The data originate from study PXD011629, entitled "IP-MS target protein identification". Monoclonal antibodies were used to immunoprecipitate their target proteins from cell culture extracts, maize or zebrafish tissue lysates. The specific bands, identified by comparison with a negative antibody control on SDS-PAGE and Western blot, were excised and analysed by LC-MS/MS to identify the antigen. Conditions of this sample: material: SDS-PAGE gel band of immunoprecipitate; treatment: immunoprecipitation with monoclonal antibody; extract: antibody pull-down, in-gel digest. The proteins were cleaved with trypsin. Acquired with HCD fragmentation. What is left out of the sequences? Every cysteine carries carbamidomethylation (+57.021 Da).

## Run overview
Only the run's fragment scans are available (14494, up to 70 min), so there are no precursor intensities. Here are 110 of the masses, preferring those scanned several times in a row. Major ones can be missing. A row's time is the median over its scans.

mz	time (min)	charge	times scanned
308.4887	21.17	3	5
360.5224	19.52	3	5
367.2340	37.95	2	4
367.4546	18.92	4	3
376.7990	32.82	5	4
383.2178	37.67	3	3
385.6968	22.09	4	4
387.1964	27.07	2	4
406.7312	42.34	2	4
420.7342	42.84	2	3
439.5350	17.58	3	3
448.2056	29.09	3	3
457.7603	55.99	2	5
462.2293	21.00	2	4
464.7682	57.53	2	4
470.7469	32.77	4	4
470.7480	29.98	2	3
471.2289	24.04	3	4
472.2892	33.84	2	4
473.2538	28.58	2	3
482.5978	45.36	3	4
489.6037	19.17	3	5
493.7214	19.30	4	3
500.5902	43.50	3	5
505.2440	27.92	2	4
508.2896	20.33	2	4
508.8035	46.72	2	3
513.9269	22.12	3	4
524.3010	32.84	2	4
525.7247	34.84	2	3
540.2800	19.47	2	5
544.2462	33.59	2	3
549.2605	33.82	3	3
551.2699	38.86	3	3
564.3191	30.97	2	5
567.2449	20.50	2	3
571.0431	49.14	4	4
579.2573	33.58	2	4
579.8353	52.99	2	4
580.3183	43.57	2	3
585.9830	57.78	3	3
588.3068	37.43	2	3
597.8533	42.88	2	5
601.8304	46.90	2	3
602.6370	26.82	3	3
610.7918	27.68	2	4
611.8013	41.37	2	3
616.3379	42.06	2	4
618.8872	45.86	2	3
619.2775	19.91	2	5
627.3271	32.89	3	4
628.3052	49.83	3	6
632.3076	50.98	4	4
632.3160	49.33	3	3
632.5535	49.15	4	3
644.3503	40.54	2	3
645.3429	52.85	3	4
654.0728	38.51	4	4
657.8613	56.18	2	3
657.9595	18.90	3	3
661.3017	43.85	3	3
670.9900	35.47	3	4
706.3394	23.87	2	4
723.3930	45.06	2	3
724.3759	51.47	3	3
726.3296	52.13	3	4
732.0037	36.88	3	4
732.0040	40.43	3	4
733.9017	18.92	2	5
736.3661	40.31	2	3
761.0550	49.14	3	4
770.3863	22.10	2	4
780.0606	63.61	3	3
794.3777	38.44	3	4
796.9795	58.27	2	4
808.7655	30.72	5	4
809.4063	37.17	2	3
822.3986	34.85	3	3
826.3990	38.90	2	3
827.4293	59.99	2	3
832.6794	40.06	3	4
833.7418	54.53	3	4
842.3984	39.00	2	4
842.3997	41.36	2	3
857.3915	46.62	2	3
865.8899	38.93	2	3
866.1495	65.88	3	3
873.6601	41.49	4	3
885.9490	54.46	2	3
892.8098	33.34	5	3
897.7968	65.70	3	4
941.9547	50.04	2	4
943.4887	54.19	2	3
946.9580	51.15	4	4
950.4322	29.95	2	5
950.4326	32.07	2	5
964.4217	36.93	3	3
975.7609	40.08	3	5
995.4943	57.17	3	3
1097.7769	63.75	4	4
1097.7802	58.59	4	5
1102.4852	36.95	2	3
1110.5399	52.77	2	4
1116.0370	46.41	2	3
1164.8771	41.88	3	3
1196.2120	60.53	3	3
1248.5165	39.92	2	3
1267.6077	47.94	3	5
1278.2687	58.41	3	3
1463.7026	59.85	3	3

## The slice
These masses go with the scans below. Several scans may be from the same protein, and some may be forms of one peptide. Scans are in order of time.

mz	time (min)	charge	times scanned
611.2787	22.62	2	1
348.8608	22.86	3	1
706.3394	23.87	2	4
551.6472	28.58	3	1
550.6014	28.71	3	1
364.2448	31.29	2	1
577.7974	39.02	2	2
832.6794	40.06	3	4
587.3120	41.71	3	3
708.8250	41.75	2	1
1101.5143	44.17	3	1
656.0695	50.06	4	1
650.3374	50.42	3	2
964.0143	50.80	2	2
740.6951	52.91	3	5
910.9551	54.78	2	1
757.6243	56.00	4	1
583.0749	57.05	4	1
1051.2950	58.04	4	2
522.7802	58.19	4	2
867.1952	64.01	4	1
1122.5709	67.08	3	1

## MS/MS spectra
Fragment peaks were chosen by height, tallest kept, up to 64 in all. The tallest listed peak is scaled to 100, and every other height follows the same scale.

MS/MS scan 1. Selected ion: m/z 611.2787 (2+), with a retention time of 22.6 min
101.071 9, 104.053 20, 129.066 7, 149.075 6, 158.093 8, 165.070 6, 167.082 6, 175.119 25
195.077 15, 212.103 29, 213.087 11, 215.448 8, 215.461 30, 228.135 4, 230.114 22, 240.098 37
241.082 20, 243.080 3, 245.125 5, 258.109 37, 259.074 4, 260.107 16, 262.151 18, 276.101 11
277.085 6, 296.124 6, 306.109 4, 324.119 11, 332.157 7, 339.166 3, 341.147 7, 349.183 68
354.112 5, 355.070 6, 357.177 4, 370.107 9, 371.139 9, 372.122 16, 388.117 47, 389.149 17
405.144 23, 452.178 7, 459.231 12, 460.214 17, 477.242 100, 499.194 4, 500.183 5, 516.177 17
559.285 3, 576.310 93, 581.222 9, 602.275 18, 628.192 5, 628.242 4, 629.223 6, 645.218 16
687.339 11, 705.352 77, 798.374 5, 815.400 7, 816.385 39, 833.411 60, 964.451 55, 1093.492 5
Candidate sequences: {"QEMQEVQSSR": "very strong, 99%"}
From: Heterogeneous nuclear ribonucleoproteins A2/B1 (HNRNPA2B1, P22626, Homo sapiens)
Assignments: 175.12 [y1], 262.15 [y2], 349.18 [y3], 477.24 [y4], 576.31 [y5], 705.35 [y6], 833.41 [y7], 964.45 [y8], 1093.49 [y9], 258.11 [b2], 389.15 [b3], 158.09 [y1-NH3], 245.13 [y2-NH3], 332.16 [y3-NH3], 459.23 [y4-H2O], 460.21 [y4-NH3], 559.29 [y5-NH3], 687.34 [y6-H2O], 815.40 [y7-H2O], 816.39 [y7-NH3], 240.10 [b2-H2O], 241.08 [b2-NH3], 371.14 [b3-H2O], 372.12 [b3-NH3], 499.19 [b4-H2O], 500.18 [b4-NH3], 628.24 [b5-H2O], 629.22 [b5-NH3], 101.07 [a1], 230.11 [a2], 602.28 [precursor-H2O++], 228.14 [int VQ], 260.11 [int MQ], 339.17 [int QEV-H2O], 357.18 [int QEV], 104.05 [M immonium]

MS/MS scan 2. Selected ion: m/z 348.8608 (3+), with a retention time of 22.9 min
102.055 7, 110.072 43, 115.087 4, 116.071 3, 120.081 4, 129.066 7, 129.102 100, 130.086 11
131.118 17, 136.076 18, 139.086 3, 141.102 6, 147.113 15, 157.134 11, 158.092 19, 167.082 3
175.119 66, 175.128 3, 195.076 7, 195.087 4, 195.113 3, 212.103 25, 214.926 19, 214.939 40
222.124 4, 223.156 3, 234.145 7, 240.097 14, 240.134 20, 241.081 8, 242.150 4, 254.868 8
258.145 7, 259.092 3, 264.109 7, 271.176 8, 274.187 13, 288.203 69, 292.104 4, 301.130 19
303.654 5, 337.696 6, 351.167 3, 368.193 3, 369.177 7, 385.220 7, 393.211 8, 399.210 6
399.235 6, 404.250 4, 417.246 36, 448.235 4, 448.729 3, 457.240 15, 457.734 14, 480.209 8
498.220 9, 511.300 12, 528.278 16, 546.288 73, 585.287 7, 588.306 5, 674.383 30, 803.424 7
Candidate sequences: {"LQEKEELR": "very strong, 98%"}
From: Lamin-B1 (LMNB1, P20700, Homo sapiens) (or a close relative)
Assignments: 175.12 [y1], 288.20 [y2], 417.25 [y3], 546.29 [y4], 674.38 [y5], 337.70 [y5++], 803.42 [y6], 242.15 [b2], 158.09 [y1-NH3], 271.18 [y2-NH3], 399.24 [y3-H2O], 528.28 [y4-H2O], 393.21 [y6-H2O++], 457.24 [y7-H2O++], 457.73 [y7-NH3++], 240.13 [int EK-H2O], 241.08 [int EE-H2O], 258.15 [int EK], 259.09 [int EE], 102.06 [E immonium]

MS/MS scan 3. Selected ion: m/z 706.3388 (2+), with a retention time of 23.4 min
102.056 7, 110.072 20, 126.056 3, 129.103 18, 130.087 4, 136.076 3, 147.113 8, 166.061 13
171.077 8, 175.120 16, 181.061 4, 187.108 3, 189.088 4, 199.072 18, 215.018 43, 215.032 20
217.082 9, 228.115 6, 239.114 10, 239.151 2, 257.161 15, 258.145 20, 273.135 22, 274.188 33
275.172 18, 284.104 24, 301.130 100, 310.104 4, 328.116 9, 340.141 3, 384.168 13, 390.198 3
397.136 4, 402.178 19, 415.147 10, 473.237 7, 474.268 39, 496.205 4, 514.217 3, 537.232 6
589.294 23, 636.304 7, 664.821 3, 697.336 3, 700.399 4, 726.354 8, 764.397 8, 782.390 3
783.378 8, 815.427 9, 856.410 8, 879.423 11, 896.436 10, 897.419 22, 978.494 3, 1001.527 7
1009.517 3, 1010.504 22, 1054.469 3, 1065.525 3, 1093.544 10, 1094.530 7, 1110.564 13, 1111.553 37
Candidate sequences: {"YHTINGHN[Deamidated]AEVR": "very strong, 99%"}
From: Heterogeneous nuclear ribonucleoproteins A2/B1 (HNRNPA2B1, P22626, Homo sapiens)
Assignments: 175.12 [y1], 274.19 [y2], 474.27 [y4], 589.29 [y5], 726.35 [y6], 783.38 [y7], 897.42 [y8], 1010.50 [y9], 1111.55 [y10], 301.13 [b2], 402.18 [b3], 257.16 [y2-NH3], 1093.54 [y10-H2O], 1094.53 [y10-NH3], 384.17 [b3-H2O], 273.14 [a2], 697.34 [precursor-H2O++], 239.11 [int HT], 102.06 [E immonium], 110.07 [H immonium], 136.08 [Y immonium]

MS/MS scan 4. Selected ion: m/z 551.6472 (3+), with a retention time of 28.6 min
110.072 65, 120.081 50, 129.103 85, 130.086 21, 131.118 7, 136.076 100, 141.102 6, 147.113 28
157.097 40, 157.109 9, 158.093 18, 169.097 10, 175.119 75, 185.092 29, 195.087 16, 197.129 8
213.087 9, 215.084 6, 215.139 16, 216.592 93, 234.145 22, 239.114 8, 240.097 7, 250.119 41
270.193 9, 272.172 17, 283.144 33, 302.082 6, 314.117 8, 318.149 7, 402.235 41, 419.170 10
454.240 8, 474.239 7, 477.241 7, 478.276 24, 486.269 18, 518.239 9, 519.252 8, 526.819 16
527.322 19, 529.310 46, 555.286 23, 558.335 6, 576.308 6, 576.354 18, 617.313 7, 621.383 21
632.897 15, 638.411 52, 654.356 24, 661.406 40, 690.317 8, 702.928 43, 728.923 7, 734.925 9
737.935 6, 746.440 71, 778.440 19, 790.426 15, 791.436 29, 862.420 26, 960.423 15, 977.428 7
Candidate sequences: {"PSM[Oxidation]GLVANTKPIRPR": "strong, 90%"}
Assignments: 175.12 [y1], 272.17 [y2], 638.41 [y5], 526.82 [y9++], 576.35 [y10++], 632.90 [y11++], 661.41 [y12++], 734.93 [y13++], 778.44 [y14++], 185.09 [b2], 157.11 [y1-H2O], 158.09 [y1-NH3], 621.38 [y5-NH3], 702.93 [y13-CH4SO++], 746.44 [y14-CH4SO++], 314.12 [b3-H2O], 157.10 [a2], 318.15 [int M[Oxidation]GL], 527.32 [y9++ M+1]

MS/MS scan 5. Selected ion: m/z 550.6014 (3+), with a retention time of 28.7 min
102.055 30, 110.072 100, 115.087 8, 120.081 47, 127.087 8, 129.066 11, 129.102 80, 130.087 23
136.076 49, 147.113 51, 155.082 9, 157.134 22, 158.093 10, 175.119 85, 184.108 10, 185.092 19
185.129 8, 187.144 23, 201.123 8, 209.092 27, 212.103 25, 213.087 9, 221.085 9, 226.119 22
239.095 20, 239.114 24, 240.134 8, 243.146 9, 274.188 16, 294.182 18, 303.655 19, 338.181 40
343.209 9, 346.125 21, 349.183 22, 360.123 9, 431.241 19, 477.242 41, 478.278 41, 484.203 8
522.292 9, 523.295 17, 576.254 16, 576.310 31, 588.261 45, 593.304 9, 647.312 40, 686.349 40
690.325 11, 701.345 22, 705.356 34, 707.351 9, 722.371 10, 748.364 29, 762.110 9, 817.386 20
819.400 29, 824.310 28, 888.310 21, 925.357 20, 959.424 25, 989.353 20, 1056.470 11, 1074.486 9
Relative to scan 1, this peptide measures about 428.24 Da heavier. Recurring here: that scan's y1, y3, y4, y5 and y6. Shifted by that mass: scan 1's b2 to 686.35 (b6 here), b3 to 817.39 (b7 here).
Candidate sequences: {"ALSRQ[Deamidated]EMQEVQSSR": "strong, 95%"}
From: Heterogeneous nuclear ribonucleoproteins A2/B1 (HNRNPA2B1, P22626, Homo sapiens)
Assignments: 175.12 [y1], 349.18 [y3], 477.24 [y4], 576.31 [y5], 705.36 [y6], 185.13 [b2], 686.35 [b6], 817.39 [b7], 1074.49 [b9], 158.09 [y1-NH3], 1056.47 [b9-H2O], 157.13 [a2], 102.06 [E immonium]

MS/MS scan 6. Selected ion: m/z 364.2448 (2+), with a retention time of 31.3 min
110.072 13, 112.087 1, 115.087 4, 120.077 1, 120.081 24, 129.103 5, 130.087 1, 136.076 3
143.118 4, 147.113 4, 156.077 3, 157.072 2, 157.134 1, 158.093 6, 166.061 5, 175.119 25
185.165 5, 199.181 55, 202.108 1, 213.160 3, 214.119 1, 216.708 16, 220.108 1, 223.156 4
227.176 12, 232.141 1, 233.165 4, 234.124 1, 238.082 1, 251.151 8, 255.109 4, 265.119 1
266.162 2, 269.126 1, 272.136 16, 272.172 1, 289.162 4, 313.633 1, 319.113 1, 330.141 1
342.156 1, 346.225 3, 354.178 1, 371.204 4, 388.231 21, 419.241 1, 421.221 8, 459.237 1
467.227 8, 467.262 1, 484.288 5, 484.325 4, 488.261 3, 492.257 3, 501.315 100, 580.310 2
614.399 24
Candidate sequences: {"ILLVGGR": "weak, 50%", "LLLVGGR": "weak, 50%"}
The I/L forms fit the peaks equally well.
From: Kelch-like protein 34 (KLHL34, Q8N239, Homo sapiens)
Assignments (top candidate): 175.12 [y1], 232.14 [y2], 289.16 [y3], 388.23 [y4], 501.32 [y5], 614.40 [y6], 227.18 [b2], 158.09 [y1-NH3], 272.14 [y3-NH3], 371.20 [y4-NH3], 484.29 [y5-NH3], 199.18 [a2], 185.17 [int LV-CO], 213.16 [int LV], 214.12 [int VGG], 112.09 [R-NH3 immonium]

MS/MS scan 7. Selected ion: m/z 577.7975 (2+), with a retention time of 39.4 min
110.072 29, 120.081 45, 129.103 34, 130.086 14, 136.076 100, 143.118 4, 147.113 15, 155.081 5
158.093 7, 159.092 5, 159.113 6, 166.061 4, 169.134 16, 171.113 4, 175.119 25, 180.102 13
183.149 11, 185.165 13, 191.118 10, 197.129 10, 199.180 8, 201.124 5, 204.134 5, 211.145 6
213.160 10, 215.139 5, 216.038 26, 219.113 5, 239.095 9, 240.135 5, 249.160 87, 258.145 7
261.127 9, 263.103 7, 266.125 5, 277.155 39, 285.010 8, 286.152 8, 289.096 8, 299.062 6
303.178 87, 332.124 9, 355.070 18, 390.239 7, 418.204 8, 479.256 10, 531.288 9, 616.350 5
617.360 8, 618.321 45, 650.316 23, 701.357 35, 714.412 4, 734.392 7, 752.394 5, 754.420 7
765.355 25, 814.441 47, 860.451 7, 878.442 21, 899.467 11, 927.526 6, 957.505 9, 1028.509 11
Candidate sequences: {"YLLM[Oxidation]SIDQR": "very strong, 99%"}
From: Small ribosomal subunit protein uS15m (MRPS15, P82914, Homo sapiens)
Assignments: 175.12 [y1], 303.18 [y2], 418.20 [y3], 531.29 [y4], 618.32 [y5], 765.36 [y6], 878.44 [y7], 277.16 [b2], 390.24 [b3], 158.09 [y1-NH3], 286.15 [y2-NH3], 701.36 [y6-CH4SO], 814.44 [y7-CH4SO], 927.53 [y8-CH4SO], 249.16 [a2], 201.12 [int SI], 261.13 [int LM[Oxidation]], 136.08 [Y immonium]

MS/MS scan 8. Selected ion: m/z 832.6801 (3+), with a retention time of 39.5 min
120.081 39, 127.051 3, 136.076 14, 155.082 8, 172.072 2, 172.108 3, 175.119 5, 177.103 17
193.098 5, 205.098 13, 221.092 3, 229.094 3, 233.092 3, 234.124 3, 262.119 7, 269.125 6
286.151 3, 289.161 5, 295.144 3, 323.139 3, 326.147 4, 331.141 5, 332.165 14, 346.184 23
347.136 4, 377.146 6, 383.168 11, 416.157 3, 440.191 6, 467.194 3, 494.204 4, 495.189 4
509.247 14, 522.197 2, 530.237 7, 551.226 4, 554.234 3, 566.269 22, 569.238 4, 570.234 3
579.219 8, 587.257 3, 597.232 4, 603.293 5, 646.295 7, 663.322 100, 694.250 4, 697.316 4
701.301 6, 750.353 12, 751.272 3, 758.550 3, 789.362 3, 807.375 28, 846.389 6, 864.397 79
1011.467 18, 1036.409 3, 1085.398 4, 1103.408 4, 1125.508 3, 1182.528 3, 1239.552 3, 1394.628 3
Candidate sequences: {"GFGDGYN[Deamidated]GYGGGPGGGNFGGSPGYGGGR": "strong, 90%"}
From: Heterogeneous nuclear ribonucleoproteins A2/B1 (HNRNPA2B1, P22626, Homo sapiens)
Assignments: 175.12 [y1], 289.16 [y3], 346.18 [y4], 509.25 [y5], 566.27 [y6], 663.32 [y7], 332.17 [y7++], 750.35 [y8], 807.38 [y9], 864.40 [y10], 1011.47 [y11], 1125.51 [y12], 1182.53 [y13], 1239.55 [y14], 697.32 [y16++], 205.10 [b2], 262.12 [b3], 377.15 [b4], 597.23 [b6], 1103.41 [b12], 646.30 [y7-NH3], 789.36 [y9-H2O], 846.39 [y10-H2O], 416.16 [b5-H2O], 579.22 [b6-H2O], 694.25 [b7-H2O], 751.27 [b8-H2O], 1085.40 [b12-H2O], 177.10 [a2], 234.12 [a3], 569.24 [a6], 155.08 [int GP], 172.07 [int GN], 193.10 [int GY-CO], 221.09 [int GY], 229.09 [int GGN], 269.13 [int GGGP], 383.17 [int PGGGN], 530.24 [int PGGGNF], 120.08 [F immonium], 136.08 [Y immonium]

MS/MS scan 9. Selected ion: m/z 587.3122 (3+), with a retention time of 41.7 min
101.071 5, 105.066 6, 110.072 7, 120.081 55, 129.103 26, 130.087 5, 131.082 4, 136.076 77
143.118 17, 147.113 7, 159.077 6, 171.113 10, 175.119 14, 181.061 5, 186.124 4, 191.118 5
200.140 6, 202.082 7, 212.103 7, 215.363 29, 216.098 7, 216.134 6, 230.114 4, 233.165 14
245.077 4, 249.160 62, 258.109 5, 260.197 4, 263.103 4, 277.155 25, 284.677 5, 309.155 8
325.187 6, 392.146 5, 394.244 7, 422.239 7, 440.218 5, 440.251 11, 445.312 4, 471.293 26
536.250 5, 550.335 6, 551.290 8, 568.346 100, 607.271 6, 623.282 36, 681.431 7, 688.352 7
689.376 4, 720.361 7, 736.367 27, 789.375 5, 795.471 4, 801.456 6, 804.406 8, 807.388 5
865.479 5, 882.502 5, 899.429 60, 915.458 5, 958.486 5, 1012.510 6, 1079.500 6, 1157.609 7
Candidate sequences: {"SKFDELSASNLPPNLK": "very strong, 99%"}
From: Large ribosomal subunit protein mL50 (MRPL50, Q8N5N7, Homo sapiens)
Assignments: 147.11 [y1], 260.20 [y2], 471.29 [y4], 568.35 [y5], 284.68 [y5++], 681.43 [y6], 795.47 [y7], 882.50 [y8], 216.13 [b2], 607.27 [b5], 720.36 [b6], 807.39 [b7], 1079.50 [b10], 129.10 [y1-H2O], 130.09 [y1-NH3], 865.48 [y8-NH3], 789.38 [b7-H2O], 309.16 [int PPN], 325.19 [int NLP], 392.15 [int FDE], 422.24 [int NLPP], 120.08 [F immonium]

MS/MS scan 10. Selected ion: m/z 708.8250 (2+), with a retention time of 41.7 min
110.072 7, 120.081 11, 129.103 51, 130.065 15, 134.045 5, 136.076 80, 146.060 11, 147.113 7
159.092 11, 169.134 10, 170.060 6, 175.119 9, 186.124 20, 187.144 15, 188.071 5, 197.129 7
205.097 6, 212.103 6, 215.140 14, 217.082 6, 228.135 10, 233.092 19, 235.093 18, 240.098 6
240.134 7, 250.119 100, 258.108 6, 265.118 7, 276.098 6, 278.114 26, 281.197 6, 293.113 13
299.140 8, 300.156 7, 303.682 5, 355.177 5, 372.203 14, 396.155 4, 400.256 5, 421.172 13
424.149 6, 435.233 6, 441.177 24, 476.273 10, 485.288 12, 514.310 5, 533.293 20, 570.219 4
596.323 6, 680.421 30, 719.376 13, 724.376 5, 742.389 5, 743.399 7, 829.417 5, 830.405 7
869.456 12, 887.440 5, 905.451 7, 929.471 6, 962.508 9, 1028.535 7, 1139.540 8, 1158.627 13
Candidate sequences: {"NYYEQWGKLTD": "very strong, 99%"}
From: Heterogeneous nuclear ribonucleoproteins A2/B1 (HNRNPA2B1, P22626, Homo sapiens)
Assignments: 134.05 [y1], 235.09 [y2], 476.27 [y4], 533.29 [y5], 719.38 [y6], 1139.54 [y9], 278.11 [b2], 441.18 [b3], 570.22 [b4], 217.08 [y2-H2O], 829.42 [y7-H2O], 830.41 [y7-NH3], 424.15 [b3-NH3], 250.12 [a2], 186.12 [int GK], 187.14 [int LT-CO], 197.13 [int LT-H2O], 215.14 [int LT], 240.10 [int EQ-H2O], 258.11 [int EQ], 265.12 [int YE-CO], 293.11 [int YE], 372.20 [int WGK], 400.26 [int GKLT], 421.17 [int YEQ], 485.29 [int WGKL], 136.08 [Y immonium], 159.09 [W immonium]

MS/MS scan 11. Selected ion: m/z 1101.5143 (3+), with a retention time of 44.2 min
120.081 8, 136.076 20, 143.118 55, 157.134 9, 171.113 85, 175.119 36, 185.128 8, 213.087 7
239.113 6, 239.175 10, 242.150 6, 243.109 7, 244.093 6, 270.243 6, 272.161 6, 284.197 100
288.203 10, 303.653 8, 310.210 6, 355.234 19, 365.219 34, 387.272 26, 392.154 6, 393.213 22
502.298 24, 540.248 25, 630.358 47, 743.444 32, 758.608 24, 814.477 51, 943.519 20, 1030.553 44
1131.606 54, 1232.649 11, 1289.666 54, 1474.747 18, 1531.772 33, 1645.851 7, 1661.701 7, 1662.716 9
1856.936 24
Candidate sequences: {"AVLASM[Oxidation]DNENM[Oxidation]HTPDIGGQGTTSEAIQDVIR": "very strong, 99%"}
From: Isocitrate dehydrogenase [NAD] subunit gamma, mitochondrial (IDH3G, P51553, Homo sapiens)
Assignments: 175.12 [y1], 288.20 [y2], 387.27 [y3], 502.30 [y4], 630.36 [y5], 743.44 [y6], 814.48 [y7], 943.52 [y8], 1030.55 [y9], 1131.61 [y10], 1232.65 [y11], 1289.67 [y12], 1474.75 [y14], 1531.77 [y15], 1856.94 [y18], 171.11 [b2], 284.20 [b3], 355.23 [b4], 143.12 [a2], 157.13 [int LA-CO], 185.13 [int LA], 213.09 [int PD], 239.11 [int HT], 242.15 [int IQ], 243.11 [int GGQ], 244.09 [int NE], 272.16 [int LAS]

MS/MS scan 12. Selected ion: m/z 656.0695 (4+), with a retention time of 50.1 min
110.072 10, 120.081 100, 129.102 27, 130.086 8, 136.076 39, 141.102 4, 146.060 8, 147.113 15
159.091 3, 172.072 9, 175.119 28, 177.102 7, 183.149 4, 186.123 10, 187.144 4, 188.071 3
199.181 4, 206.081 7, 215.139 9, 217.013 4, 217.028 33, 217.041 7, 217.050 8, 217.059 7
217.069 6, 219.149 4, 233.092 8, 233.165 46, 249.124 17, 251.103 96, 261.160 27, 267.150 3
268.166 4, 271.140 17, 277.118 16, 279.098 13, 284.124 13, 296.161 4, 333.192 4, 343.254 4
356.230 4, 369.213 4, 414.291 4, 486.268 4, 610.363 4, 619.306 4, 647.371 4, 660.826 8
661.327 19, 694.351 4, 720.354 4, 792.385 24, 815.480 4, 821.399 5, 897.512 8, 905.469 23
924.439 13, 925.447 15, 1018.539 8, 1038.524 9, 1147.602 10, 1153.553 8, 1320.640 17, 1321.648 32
Candidate sequences: {"DYFEEYGKIDTIEIITDRQ[Deamidated]SGK": "moderate, 75%", "DYFEEYGKIDTIEIITDR[Deamidated]QSGK": "very weak, 10%", "other": "very weak, 15%"}
The peaks do not settle the modification site.
From: Heterogeneous nuclear ribonucleoproteins A2/B1 (HNRNPA2B1, P22626, Homo sapiens)
Assignments (top candidate): 147.11 [y1], 792.39 [y7], 905.47 [y8], 1147.60 [y10], 279.10 [b2], 129.10 [y1-H2O], 130.09 [y1-NH3], 186.12 [y2-H2O], 251.10 [a2], 486.27 [int ITDR], 120.08 [F immonium], 136.08 [Y immonium]

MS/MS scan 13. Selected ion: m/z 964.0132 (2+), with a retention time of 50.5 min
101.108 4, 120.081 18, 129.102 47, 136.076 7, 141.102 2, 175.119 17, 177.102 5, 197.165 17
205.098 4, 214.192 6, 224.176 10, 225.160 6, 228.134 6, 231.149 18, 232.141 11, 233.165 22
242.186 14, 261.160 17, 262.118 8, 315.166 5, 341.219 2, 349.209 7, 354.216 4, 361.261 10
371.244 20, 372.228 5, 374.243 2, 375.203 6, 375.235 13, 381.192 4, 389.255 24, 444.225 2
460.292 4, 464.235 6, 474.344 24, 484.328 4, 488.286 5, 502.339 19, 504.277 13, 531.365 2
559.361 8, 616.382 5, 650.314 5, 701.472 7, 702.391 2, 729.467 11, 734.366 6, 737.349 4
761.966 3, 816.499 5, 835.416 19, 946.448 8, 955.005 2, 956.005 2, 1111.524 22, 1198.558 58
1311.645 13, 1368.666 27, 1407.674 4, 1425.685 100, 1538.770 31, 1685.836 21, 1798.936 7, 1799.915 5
Candidate sequences: {"KLFIGGLSFETTEESLR": "very strong, 99%"}
From: Heterogeneous nuclear ribonucleoproteins A2/B1 (HNRNPA2B1, P22626, Homo sapiens)
Assignments: 175.12 [y1], 375.24 [y3], 504.28 [y4], 734.37 [y6], 835.42 [y7], 1111.52 [y9], 1198.56 [y10], 1311.65 [y11], 1368.67 [y12], 1425.69 [y13], 1538.77 [y14], 1685.84 [y15], 1798.94 [y16], 242.19 [b2], 389.26 [b3], 502.34 [b4], 559.36 [b5], 616.38 [b6], 729.47 [b7], 816.50 [b8], 946.45 [y8-H2O], 1407.67 [y13-H2O], 224.18 [b2-H2O], 225.16 [b2-NH3], 371.24 [b3-H2O], 372.23 [b3-NH3], 484.33 [b4-H2O], 101.11 [a1], 214.19 [a2], 361.26 [a3], 474.34 [a4], 531.37 [a5], 701.47 [a7], 955.01 [precursor-H2O++], 228.13 [int IGG], 233.17 [int LF-CO], 261.16 [int LF], 315.17 [int GGLS], 341.22 [int IGGL], 374.24 [int LFI], 375.20 [int FIGG], 120.08 [F immonium]

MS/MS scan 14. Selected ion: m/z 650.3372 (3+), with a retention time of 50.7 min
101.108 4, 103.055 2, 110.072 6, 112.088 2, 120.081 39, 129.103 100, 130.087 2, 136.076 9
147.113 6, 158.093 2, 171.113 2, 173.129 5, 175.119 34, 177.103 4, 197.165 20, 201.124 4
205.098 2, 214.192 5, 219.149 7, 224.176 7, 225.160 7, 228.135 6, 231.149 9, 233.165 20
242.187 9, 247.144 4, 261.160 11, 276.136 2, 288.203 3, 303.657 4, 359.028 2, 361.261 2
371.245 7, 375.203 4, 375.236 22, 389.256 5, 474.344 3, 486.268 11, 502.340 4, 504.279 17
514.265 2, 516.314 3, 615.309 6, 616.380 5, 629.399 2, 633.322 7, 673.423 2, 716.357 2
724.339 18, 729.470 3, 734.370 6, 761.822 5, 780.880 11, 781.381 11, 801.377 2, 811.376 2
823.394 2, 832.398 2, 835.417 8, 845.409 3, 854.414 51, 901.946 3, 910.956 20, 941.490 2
Relative to scan 13, the neutral mass is about 21.98 Da heavier. Shared peaks include scan 13's b4, b6, b7, y1, y3, y4, y6 and y7.
Candidate sequences: {"KLFIGGLSFETTEESLR with a sodium ion in place of a proton (+21.982 Da); the site is not settled": "strong, 90%"}
From: Heterogeneous nuclear ribonucleoproteins A2/B1 (HNRNPA2B1, P22626, Homo sapiens)
Assignments: 175.12 [y1], 288.20 [y2], 375.24 [y3], 504.28 [y4], 633.32 [y5], 734.37 [y6], 835.42 [y7], 724.34 [y13++], 780.88 [y14++], 854.41 [y15++], 910.96 [y16++], 242.19 [b2], 389.26 [b3], 502.34 [b4], 616.38 [b6], 729.47 [b7], 158.09 [y1-NH3], 486.27 [y4-H2O], 615.31 [y5-H2O], 716.36 [y6-H2O], 845.41 [y15-H2O++], 901.95 [y16-H2O++], 224.18 [b2-H2O], 225.16 [b2-NH3], 371.25 [b3-H2O], 101.11 [a1], 214.19 [a2], 361.26 [a3], 474.34 [a4], 171.11 [int IG], 173.13 [int LS-CO], 201.12 [int LS], 228.14 [int IGG], 233.17 [int LF-CO], 261.16 [int LF], 375.20 [int FIGG], 112.09 [R-NH3 immonium], 120.08 [F immonium], 781.38 [y14++ M+1]

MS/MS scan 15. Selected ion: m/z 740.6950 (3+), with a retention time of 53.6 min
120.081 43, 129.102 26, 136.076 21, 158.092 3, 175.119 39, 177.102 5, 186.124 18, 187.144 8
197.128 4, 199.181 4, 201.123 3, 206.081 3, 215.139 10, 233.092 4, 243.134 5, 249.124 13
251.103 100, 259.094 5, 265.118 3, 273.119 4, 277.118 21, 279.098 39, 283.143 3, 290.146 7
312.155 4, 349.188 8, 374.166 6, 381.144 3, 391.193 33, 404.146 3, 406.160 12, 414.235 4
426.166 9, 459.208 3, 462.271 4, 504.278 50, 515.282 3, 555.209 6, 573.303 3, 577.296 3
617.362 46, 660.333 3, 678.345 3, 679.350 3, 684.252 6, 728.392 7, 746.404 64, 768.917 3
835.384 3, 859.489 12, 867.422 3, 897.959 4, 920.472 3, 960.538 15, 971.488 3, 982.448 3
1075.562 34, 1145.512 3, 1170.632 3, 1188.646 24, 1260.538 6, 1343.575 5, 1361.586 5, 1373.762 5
Candidate sequences: {"DYFEEYGKIDTIEIITDR": "very strong, 99%"}
From: Heterogeneous nuclear ribonucleoproteins A2/B1 (HNRNPA2B1, P22626, Homo sapiens)
Assignments: 175.12 [y1], 290.15 [y2], 391.19 [y3], 504.28 [y4], 617.36 [y5], 746.40 [y6], 859.49 [y7], 960.54 [y8], 1075.56 [y9], 1188.65 [y10], 1373.76 [y12], 768.92 [y13++], 897.96 [y15++], 971.49 [y16++], 279.10 [b2], 426.17 [b3], 555.21 [b4], 684.25 [b5], 1145.51 [b9], 1260.54 [b10], 1361.59 [b11], 158.09 [y1-NH3], 273.12 [y2-NH3], 374.17 [y3-NH3], 728.39 [y6-H2O], 1170.63 [y10-H2O], 1343.58 [b11-H2O], 251.10 [a2], 186.12 [int GK], 187.14 [int TI-CO], 197.13 [int TI-H2O], 215.14 [int TI], 243.13 [int IE], 249.12 [int FE-CO], 259.09 [int EE], 277.12 [int FE], 349.19 [int YGK], 406.16 [int FEE], 414.24 [int GKID], 459.21 [int DTIE], 462.27 [int YGKI], 120.08 [F immonium], 136.08 [Y immonium]

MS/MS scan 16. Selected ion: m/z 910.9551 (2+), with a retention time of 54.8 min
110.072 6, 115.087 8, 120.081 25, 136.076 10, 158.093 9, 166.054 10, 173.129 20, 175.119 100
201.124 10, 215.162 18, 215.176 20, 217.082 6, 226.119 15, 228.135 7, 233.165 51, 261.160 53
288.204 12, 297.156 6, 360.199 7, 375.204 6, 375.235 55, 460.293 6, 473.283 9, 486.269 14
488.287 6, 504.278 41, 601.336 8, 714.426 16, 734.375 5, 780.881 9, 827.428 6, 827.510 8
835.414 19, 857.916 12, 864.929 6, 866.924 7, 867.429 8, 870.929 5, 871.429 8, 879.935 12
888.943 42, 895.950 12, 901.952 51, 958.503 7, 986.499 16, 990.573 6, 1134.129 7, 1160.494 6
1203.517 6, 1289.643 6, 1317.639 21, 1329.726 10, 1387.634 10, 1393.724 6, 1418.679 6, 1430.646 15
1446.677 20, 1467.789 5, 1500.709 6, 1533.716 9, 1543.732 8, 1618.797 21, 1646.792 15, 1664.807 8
Relative to scan 14, the neutral mass is about 128.09 Da lighter. Shared peaks include scan 14's y1, y2, y3, y4, y6, y7 and y14++. Shifted by that mass: scan 14's b3 to 261.16 (b2 here), b6 to 488.29 (b5 here).
Candidate sequences: {"LFIGGLSFETTEESLR with a sodium ion in place of a proton (+21.982 Da) (unlocalised)": "strong, 90%"}
From: Heterogeneous nuclear ribonucleoproteins A2/B1 (HNRNPA2B1, P22626, Homo sapiens)
Assignments: 175.12 [y1], 288.20 [y2], 375.24 [y3], 504.28 [y4], 734.38 [y6], 835.41 [y7], 780.88 [y14++], 261.16 [b2], 488.29 [b5], 986.50 [b9], 1317.64 [b12], 1446.68 [b13], 1533.72 [b14], 1646.79 [b15], 158.09 [y1-NH3], 486.27 [y4-H2O], 1203.52 [y10-NH3], 1430.65 [y13-NH3], 1543.73 [y14-NH3], 233.17 [a2], 460.29 [a5], 958.50 [a9], 1289.64 [a12], 1418.68 [a13], 1618.80 [a15], 901.95 [precursor-H2O++], 173.13 [int LS-CO], 201.12 [int LS], 217.08 [int ES], 228.14 [int IGG], 375.20 [int FIGG], 120.08 [F immonium]

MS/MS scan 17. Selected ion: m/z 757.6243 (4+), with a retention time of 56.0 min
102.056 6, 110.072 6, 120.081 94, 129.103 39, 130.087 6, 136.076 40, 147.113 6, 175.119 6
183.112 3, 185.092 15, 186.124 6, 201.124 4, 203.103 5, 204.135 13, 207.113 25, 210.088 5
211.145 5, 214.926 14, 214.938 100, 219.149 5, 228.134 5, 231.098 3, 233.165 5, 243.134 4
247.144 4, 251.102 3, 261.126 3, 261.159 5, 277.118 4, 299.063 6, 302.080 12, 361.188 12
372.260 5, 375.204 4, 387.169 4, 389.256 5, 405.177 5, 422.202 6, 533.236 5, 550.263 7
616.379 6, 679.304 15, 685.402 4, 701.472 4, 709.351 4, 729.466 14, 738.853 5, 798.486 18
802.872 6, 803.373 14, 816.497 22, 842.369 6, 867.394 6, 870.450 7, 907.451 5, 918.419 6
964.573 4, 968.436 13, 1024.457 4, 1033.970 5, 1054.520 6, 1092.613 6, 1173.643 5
Compared with scan 13, this peptide measures about 1100.46 Da heavier. The peaks in common include that scan's b3, b6, b7 and b8.
Candidate sequences: {"KLFIGGLSFETTEESLRNYYEQW[Dioxidation]GK": "strong, 90%"}
From: Heterogeneous nuclear ribonucleoproteins A2/B1 (HNRNPA2B1, P22626, Homo sapiens)
Assignments: 147.11 [y1], 204.14 [y2], 422.20 [y3], 550.26 [y4], 679.30 [y5], 842.37 [y6], 802.87 [y12++], 867.39 [y13++], 968.44 [y15++], 389.26 [b3], 616.38 [b6], 729.47 [b7], 816.50 [b8], 1092.61 [b10], 129.10 [y1-H2O], 130.09 [y1-NH3], 405.18 [y3-NH3], 533.24 [y4-NH3], 1024.46 [y16-NH3++], 186.12 [b3-H2O++], 798.49 [b8-H2O], 701.47 [a7], 183.11 [int LS-H2O], 185.09 [int TT-H2O], 201.12 [int LS], 203.10 [int TT], 228.13 [int IGG], 231.10 [int ET], 233.17 [int LF-CO], 261.16 [int LF], 277.12 [int FE], 375.20 [int FIGG], 102.06 [E immonium], 120.08 [F immonium], 136.08 [Y immonium]

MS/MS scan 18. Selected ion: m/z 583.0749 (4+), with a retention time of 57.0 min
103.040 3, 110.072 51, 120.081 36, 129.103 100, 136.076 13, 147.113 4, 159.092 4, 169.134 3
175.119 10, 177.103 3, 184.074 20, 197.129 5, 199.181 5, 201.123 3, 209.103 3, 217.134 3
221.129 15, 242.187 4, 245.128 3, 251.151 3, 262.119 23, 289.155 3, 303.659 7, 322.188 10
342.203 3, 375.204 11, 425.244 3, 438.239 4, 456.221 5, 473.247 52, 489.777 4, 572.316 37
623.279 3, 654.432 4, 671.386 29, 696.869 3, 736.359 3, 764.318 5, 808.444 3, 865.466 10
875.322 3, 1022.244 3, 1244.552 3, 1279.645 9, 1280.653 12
Candidate sequences: {"LKFNLLAHLADDLGHVVPNSR": "very strong, 99%"}
From: Large ribosomal subunit protein mL50 (MRPL50, Q8N5N7, Homo sapiens)
Assignments: 175.12 [y1], 473.25 [y4], 572.32 [y5], 671.39 [y6], 808.44 [y7], 865.47 [y8], 489.78 [y9++], 1279.65 [y12], 696.87 [y13++], 242.19 [b2], 245.13 [y2-NH3], 456.22 [y4-NH3], 169.13 [int VP-CO], 197.13 [int VP], 209.10 [int AH], 251.15 [int HL], 262.12 [int FN], 322.19 [int LAH], 375.20 [int FNL], 110.07 [H immonium], 120.08 [F immonium], 1280.65 [y12 M+1]

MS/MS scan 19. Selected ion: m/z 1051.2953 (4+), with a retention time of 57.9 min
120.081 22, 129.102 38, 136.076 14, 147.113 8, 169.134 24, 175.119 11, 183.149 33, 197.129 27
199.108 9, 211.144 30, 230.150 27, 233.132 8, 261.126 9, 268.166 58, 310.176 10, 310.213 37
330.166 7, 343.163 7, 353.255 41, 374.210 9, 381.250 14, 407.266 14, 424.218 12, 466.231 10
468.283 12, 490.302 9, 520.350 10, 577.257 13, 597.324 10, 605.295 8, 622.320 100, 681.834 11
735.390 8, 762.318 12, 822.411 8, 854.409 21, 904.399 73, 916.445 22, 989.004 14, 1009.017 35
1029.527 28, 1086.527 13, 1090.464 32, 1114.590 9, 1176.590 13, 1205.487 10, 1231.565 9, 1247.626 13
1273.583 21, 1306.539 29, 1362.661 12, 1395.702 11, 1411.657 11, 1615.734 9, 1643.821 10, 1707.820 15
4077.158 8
Candidate sequences: {"LPGISETAM[Oxidation]IFAGVDVTKEPIPVLPTVHYNM[Oxidation]GGIPTNYK": "strong, 90%"}
From: Succinate dehydrogenase [ubiquinone] flavoprotein subunit, mitochondrial (SDHA, P31040, Homo sapiens)
Assignments: 147.11 [y1], 310.18 [y2], 424.22 [y3], 622.32 [y5], 1273.58 [y11], 1707.82 [y15], 854.41 [y15++], 1009.02 [y18++], 211.14 [b2], 268.17 [b3], 381.25 [b4], 468.28 [b5], 597.32 [b6], 916.45 [b9], 1029.53 [b10], 1176.59 [b11], 1247.63 [b12], 129.10 [y1-H2O], 605.30 [y5-NH3], 1643.82 [y15-CH4SO], 822.41 [y15-CH4SO++], 183.15 [a2], 353.26 [a4], 169.13 [int PV-CO], 197.13 [int PV], 199.11 [int PT], 230.15 [int TK], 233.13 [int M[Oxidation]I-CO], 261.13 [int M[Oxidation]I], 310.21 [int IPV], 330.17 [int ISE], 343.16 [int AGVD], 407.27 [int PIPV], 520.35 [int PIPVL], 120.08 [F immonium], 136.08 [Y immonium]

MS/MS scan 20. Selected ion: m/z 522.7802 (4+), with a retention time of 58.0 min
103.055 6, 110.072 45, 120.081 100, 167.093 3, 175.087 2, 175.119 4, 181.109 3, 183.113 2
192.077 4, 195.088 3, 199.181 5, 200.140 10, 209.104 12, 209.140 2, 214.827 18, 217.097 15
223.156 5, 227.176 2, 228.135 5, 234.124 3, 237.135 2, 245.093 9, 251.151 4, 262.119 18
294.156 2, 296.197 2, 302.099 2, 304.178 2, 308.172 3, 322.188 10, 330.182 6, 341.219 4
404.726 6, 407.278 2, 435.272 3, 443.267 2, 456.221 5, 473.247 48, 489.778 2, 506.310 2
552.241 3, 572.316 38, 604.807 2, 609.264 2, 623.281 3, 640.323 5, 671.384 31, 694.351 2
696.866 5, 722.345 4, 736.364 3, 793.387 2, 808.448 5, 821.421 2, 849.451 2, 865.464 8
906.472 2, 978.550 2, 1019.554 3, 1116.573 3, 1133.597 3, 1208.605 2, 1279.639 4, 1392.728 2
Compared with scan 18, the neutral mass is about 241.18 Da lighter. Shared peaks include that scan's y4, y5, y6, y7, y8, y9++, y12 and y13++.
Candidate sequences: {"FNLLAHLADDLGHVVPNSR": "very strong, 99%"}
From: Large ribosomal subunit protein mL50 (MRPL50, Q8N5N7, Homo sapiens)
Assignments: 175.12 [y1], 473.25 [y4], 572.32 [y5], 671.38 [y6], 808.45 [y7], 404.73 [y7++], 865.46 [y8], 978.55 [y9], 489.78 [y9++], 1208.61 [y11], 604.81 [y11++], 1279.64 [y12], 640.32 [y12++], 1392.73 [y13], 696.87 [y13++], 262.12 [b2], 456.22 [y4-NH3], 245.09 [b2-NH3], 234.12 [a2], 167.09 [int GH-CO], 181.11 [int AH-CO], 195.09 [int GH], 199.18 [int LL-CO], 200.14 [int NL-CO], 209.10 [int AH], 209.14 [int HV-CO], 223.16 [int HL-CO], 227.18 [int LL], 228.14 [int NL], 237.14 [int HV], 251.15 [int HL], 294.16 [int GHV], 296.20 [int VVP], 302.10 [int ADD], 308.17 [int LGH], 322.19 [int LAH], 341.22 [int NLL], 435.27 [int LLAH], 110.07 [H immonium], 120.08 [F immonium]

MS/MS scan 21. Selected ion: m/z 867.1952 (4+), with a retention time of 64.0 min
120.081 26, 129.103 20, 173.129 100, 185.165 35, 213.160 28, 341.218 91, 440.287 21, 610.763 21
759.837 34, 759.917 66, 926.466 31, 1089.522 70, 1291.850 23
Candidate sequences: {"IVQVAQAM[Oxidation]SLTEDVLAAALADHLPEDKWSAEK": "weak, 60%", "other": "weak, 40%"}
From: GPI-anchor transamidase component PIGS (PIGS, Q96S52, Homo sapiens), if the peptide is right
Assignments: 1089.52 [y9], 926.47 [y17++], 213.16 [b2], 341.22 [b3], 440.29 [b4], 129.10 [y1-H2O], 185.17 [a2]

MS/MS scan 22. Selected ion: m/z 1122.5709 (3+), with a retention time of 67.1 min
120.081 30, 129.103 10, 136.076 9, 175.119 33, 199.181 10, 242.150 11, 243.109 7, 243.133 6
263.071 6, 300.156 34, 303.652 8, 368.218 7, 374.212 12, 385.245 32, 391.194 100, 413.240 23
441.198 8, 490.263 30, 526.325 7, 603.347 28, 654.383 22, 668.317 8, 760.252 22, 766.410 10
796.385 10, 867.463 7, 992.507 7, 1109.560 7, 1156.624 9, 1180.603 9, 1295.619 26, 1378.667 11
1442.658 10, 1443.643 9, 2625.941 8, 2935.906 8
Candidate sequences: {"LEGLIQPDDLINQLTFIM[Oxidation]DANQTYLVSER": "very strong, 99%"}
From: FAS-associated factor 2 (FAF2, Q96CS3, Homo sapiens)
Assignments: 175.12 [y1], 391.19 [y3], 490.26 [y4], 603.35 [y5], 766.41 [y6], 867.46 [y7], 1109.56 [y9], 1180.60 [y10], 1295.62 [y11], 1442.66 [y12], 243.13 [b2], 300.16 [b3], 413.24 [b4], 526.33 [b5], 654.38 [b6], 1378.67 [y12-CH4SO], 385.25 [a4], 242.15 [int IQ], 243.11 [int NQ], 263.07 [int M[Oxidation]D], 441.20 [int PDDL], 120.08 [F immonium], 136.08 [Y immonium]

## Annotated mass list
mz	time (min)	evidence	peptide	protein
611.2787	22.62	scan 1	QEMQEVQSSR	HNRNPA2B1
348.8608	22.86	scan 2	LQEKEELR	LMNB1 (or a close relative)
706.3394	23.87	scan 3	YHTINGHN[Deamidated]AEVR	HNRNPA2B1
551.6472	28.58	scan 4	PSM[Oxidation]GLVANTKPIRPR	-
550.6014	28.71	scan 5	ALSRQ[Deamidated]EMQEVQSSR	HNRNPA2B1
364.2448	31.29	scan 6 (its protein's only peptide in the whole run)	ILLVGGR (I or L uncertain)	KLHL34 (rests on one peptide)
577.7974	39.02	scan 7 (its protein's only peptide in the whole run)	YLLM[Oxidation]SIDQR	MRPS15 (rests on one peptide)
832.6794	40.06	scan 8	GFGDGYN[Deamidated]GYGGGPGGGNFGGSPGYGGGR	HNRNPA2B1
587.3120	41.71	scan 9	SKFDELSASNLPPNLK	MRPL50
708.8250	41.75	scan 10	NYYEQWGKLTD	HNRNPA2B1
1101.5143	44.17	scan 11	AVLASM[Oxidation]DNENM[Oxidation]HTPDIGGQGTTSEAIQDVIR	IDH3G
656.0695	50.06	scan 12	DYFEEYGKIDTIEIITDRQ[Deamidated]SGK (site uncertain)	HNRNPA2B1
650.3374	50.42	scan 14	KLFIGGLSFETTEESLR, carrying a sodium ion in place of a proton (+21.982 Da) at an undetermined site	HNRNPA2B1
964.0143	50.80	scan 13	KLFIGGLSFETTEESLR	HNRNPA2B1
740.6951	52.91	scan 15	DYFEEYGKIDTIEIITDR	HNRNPA2B1
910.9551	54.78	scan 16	LFIGGLSFETTEESLR + a sodium ion in place of a proton (+21.982 Da) (site open)	HNRNPA2B1
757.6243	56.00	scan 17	KLFIGGLSFETTEESLRNYYEQW[Dioxidation]GK	HNRNPA2B1
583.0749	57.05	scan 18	LKFNLLAHLADDLGHVVPNSR	MRPL50
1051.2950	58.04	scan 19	LPGISETAM[Oxidation]IFAGVDVTKEPIPVLPTVHYNM[Oxidation]GGIPTNYK	SDHA
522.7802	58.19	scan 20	FNLLAHLADDLGHVVPNSR	MRPL50
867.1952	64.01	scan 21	IVQVAQAM[Oxidation]SLTEDVLAAALADHLPEDKWSAEK (uncertain)	PIGS, if the peptide is right
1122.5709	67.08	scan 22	LEGLIQPDDLINQLTFIM[Oxidation]DANQTYLVSER	FAF2

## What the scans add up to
- Scans 1, 3, 5, 8, 10, 12, 13, 14, 15, 16 and 17: 10 peptides of Heterogeneous nuclear ribonucleoproteins A2/B1 (HNRNPA2B1, P22626, Homo sapiens). These scans cover residues 22-49, 130-151, 174-185, 187-200 and 239-266 of its 353 residues.
- Scans 9, 18 and 20: 3 peptides of Large ribosomal subunit protein mL50 (MRPL50, Q8N5N7, Homo sapiens). These scans cover residues 96-116 and 138-153 of its 158 residues.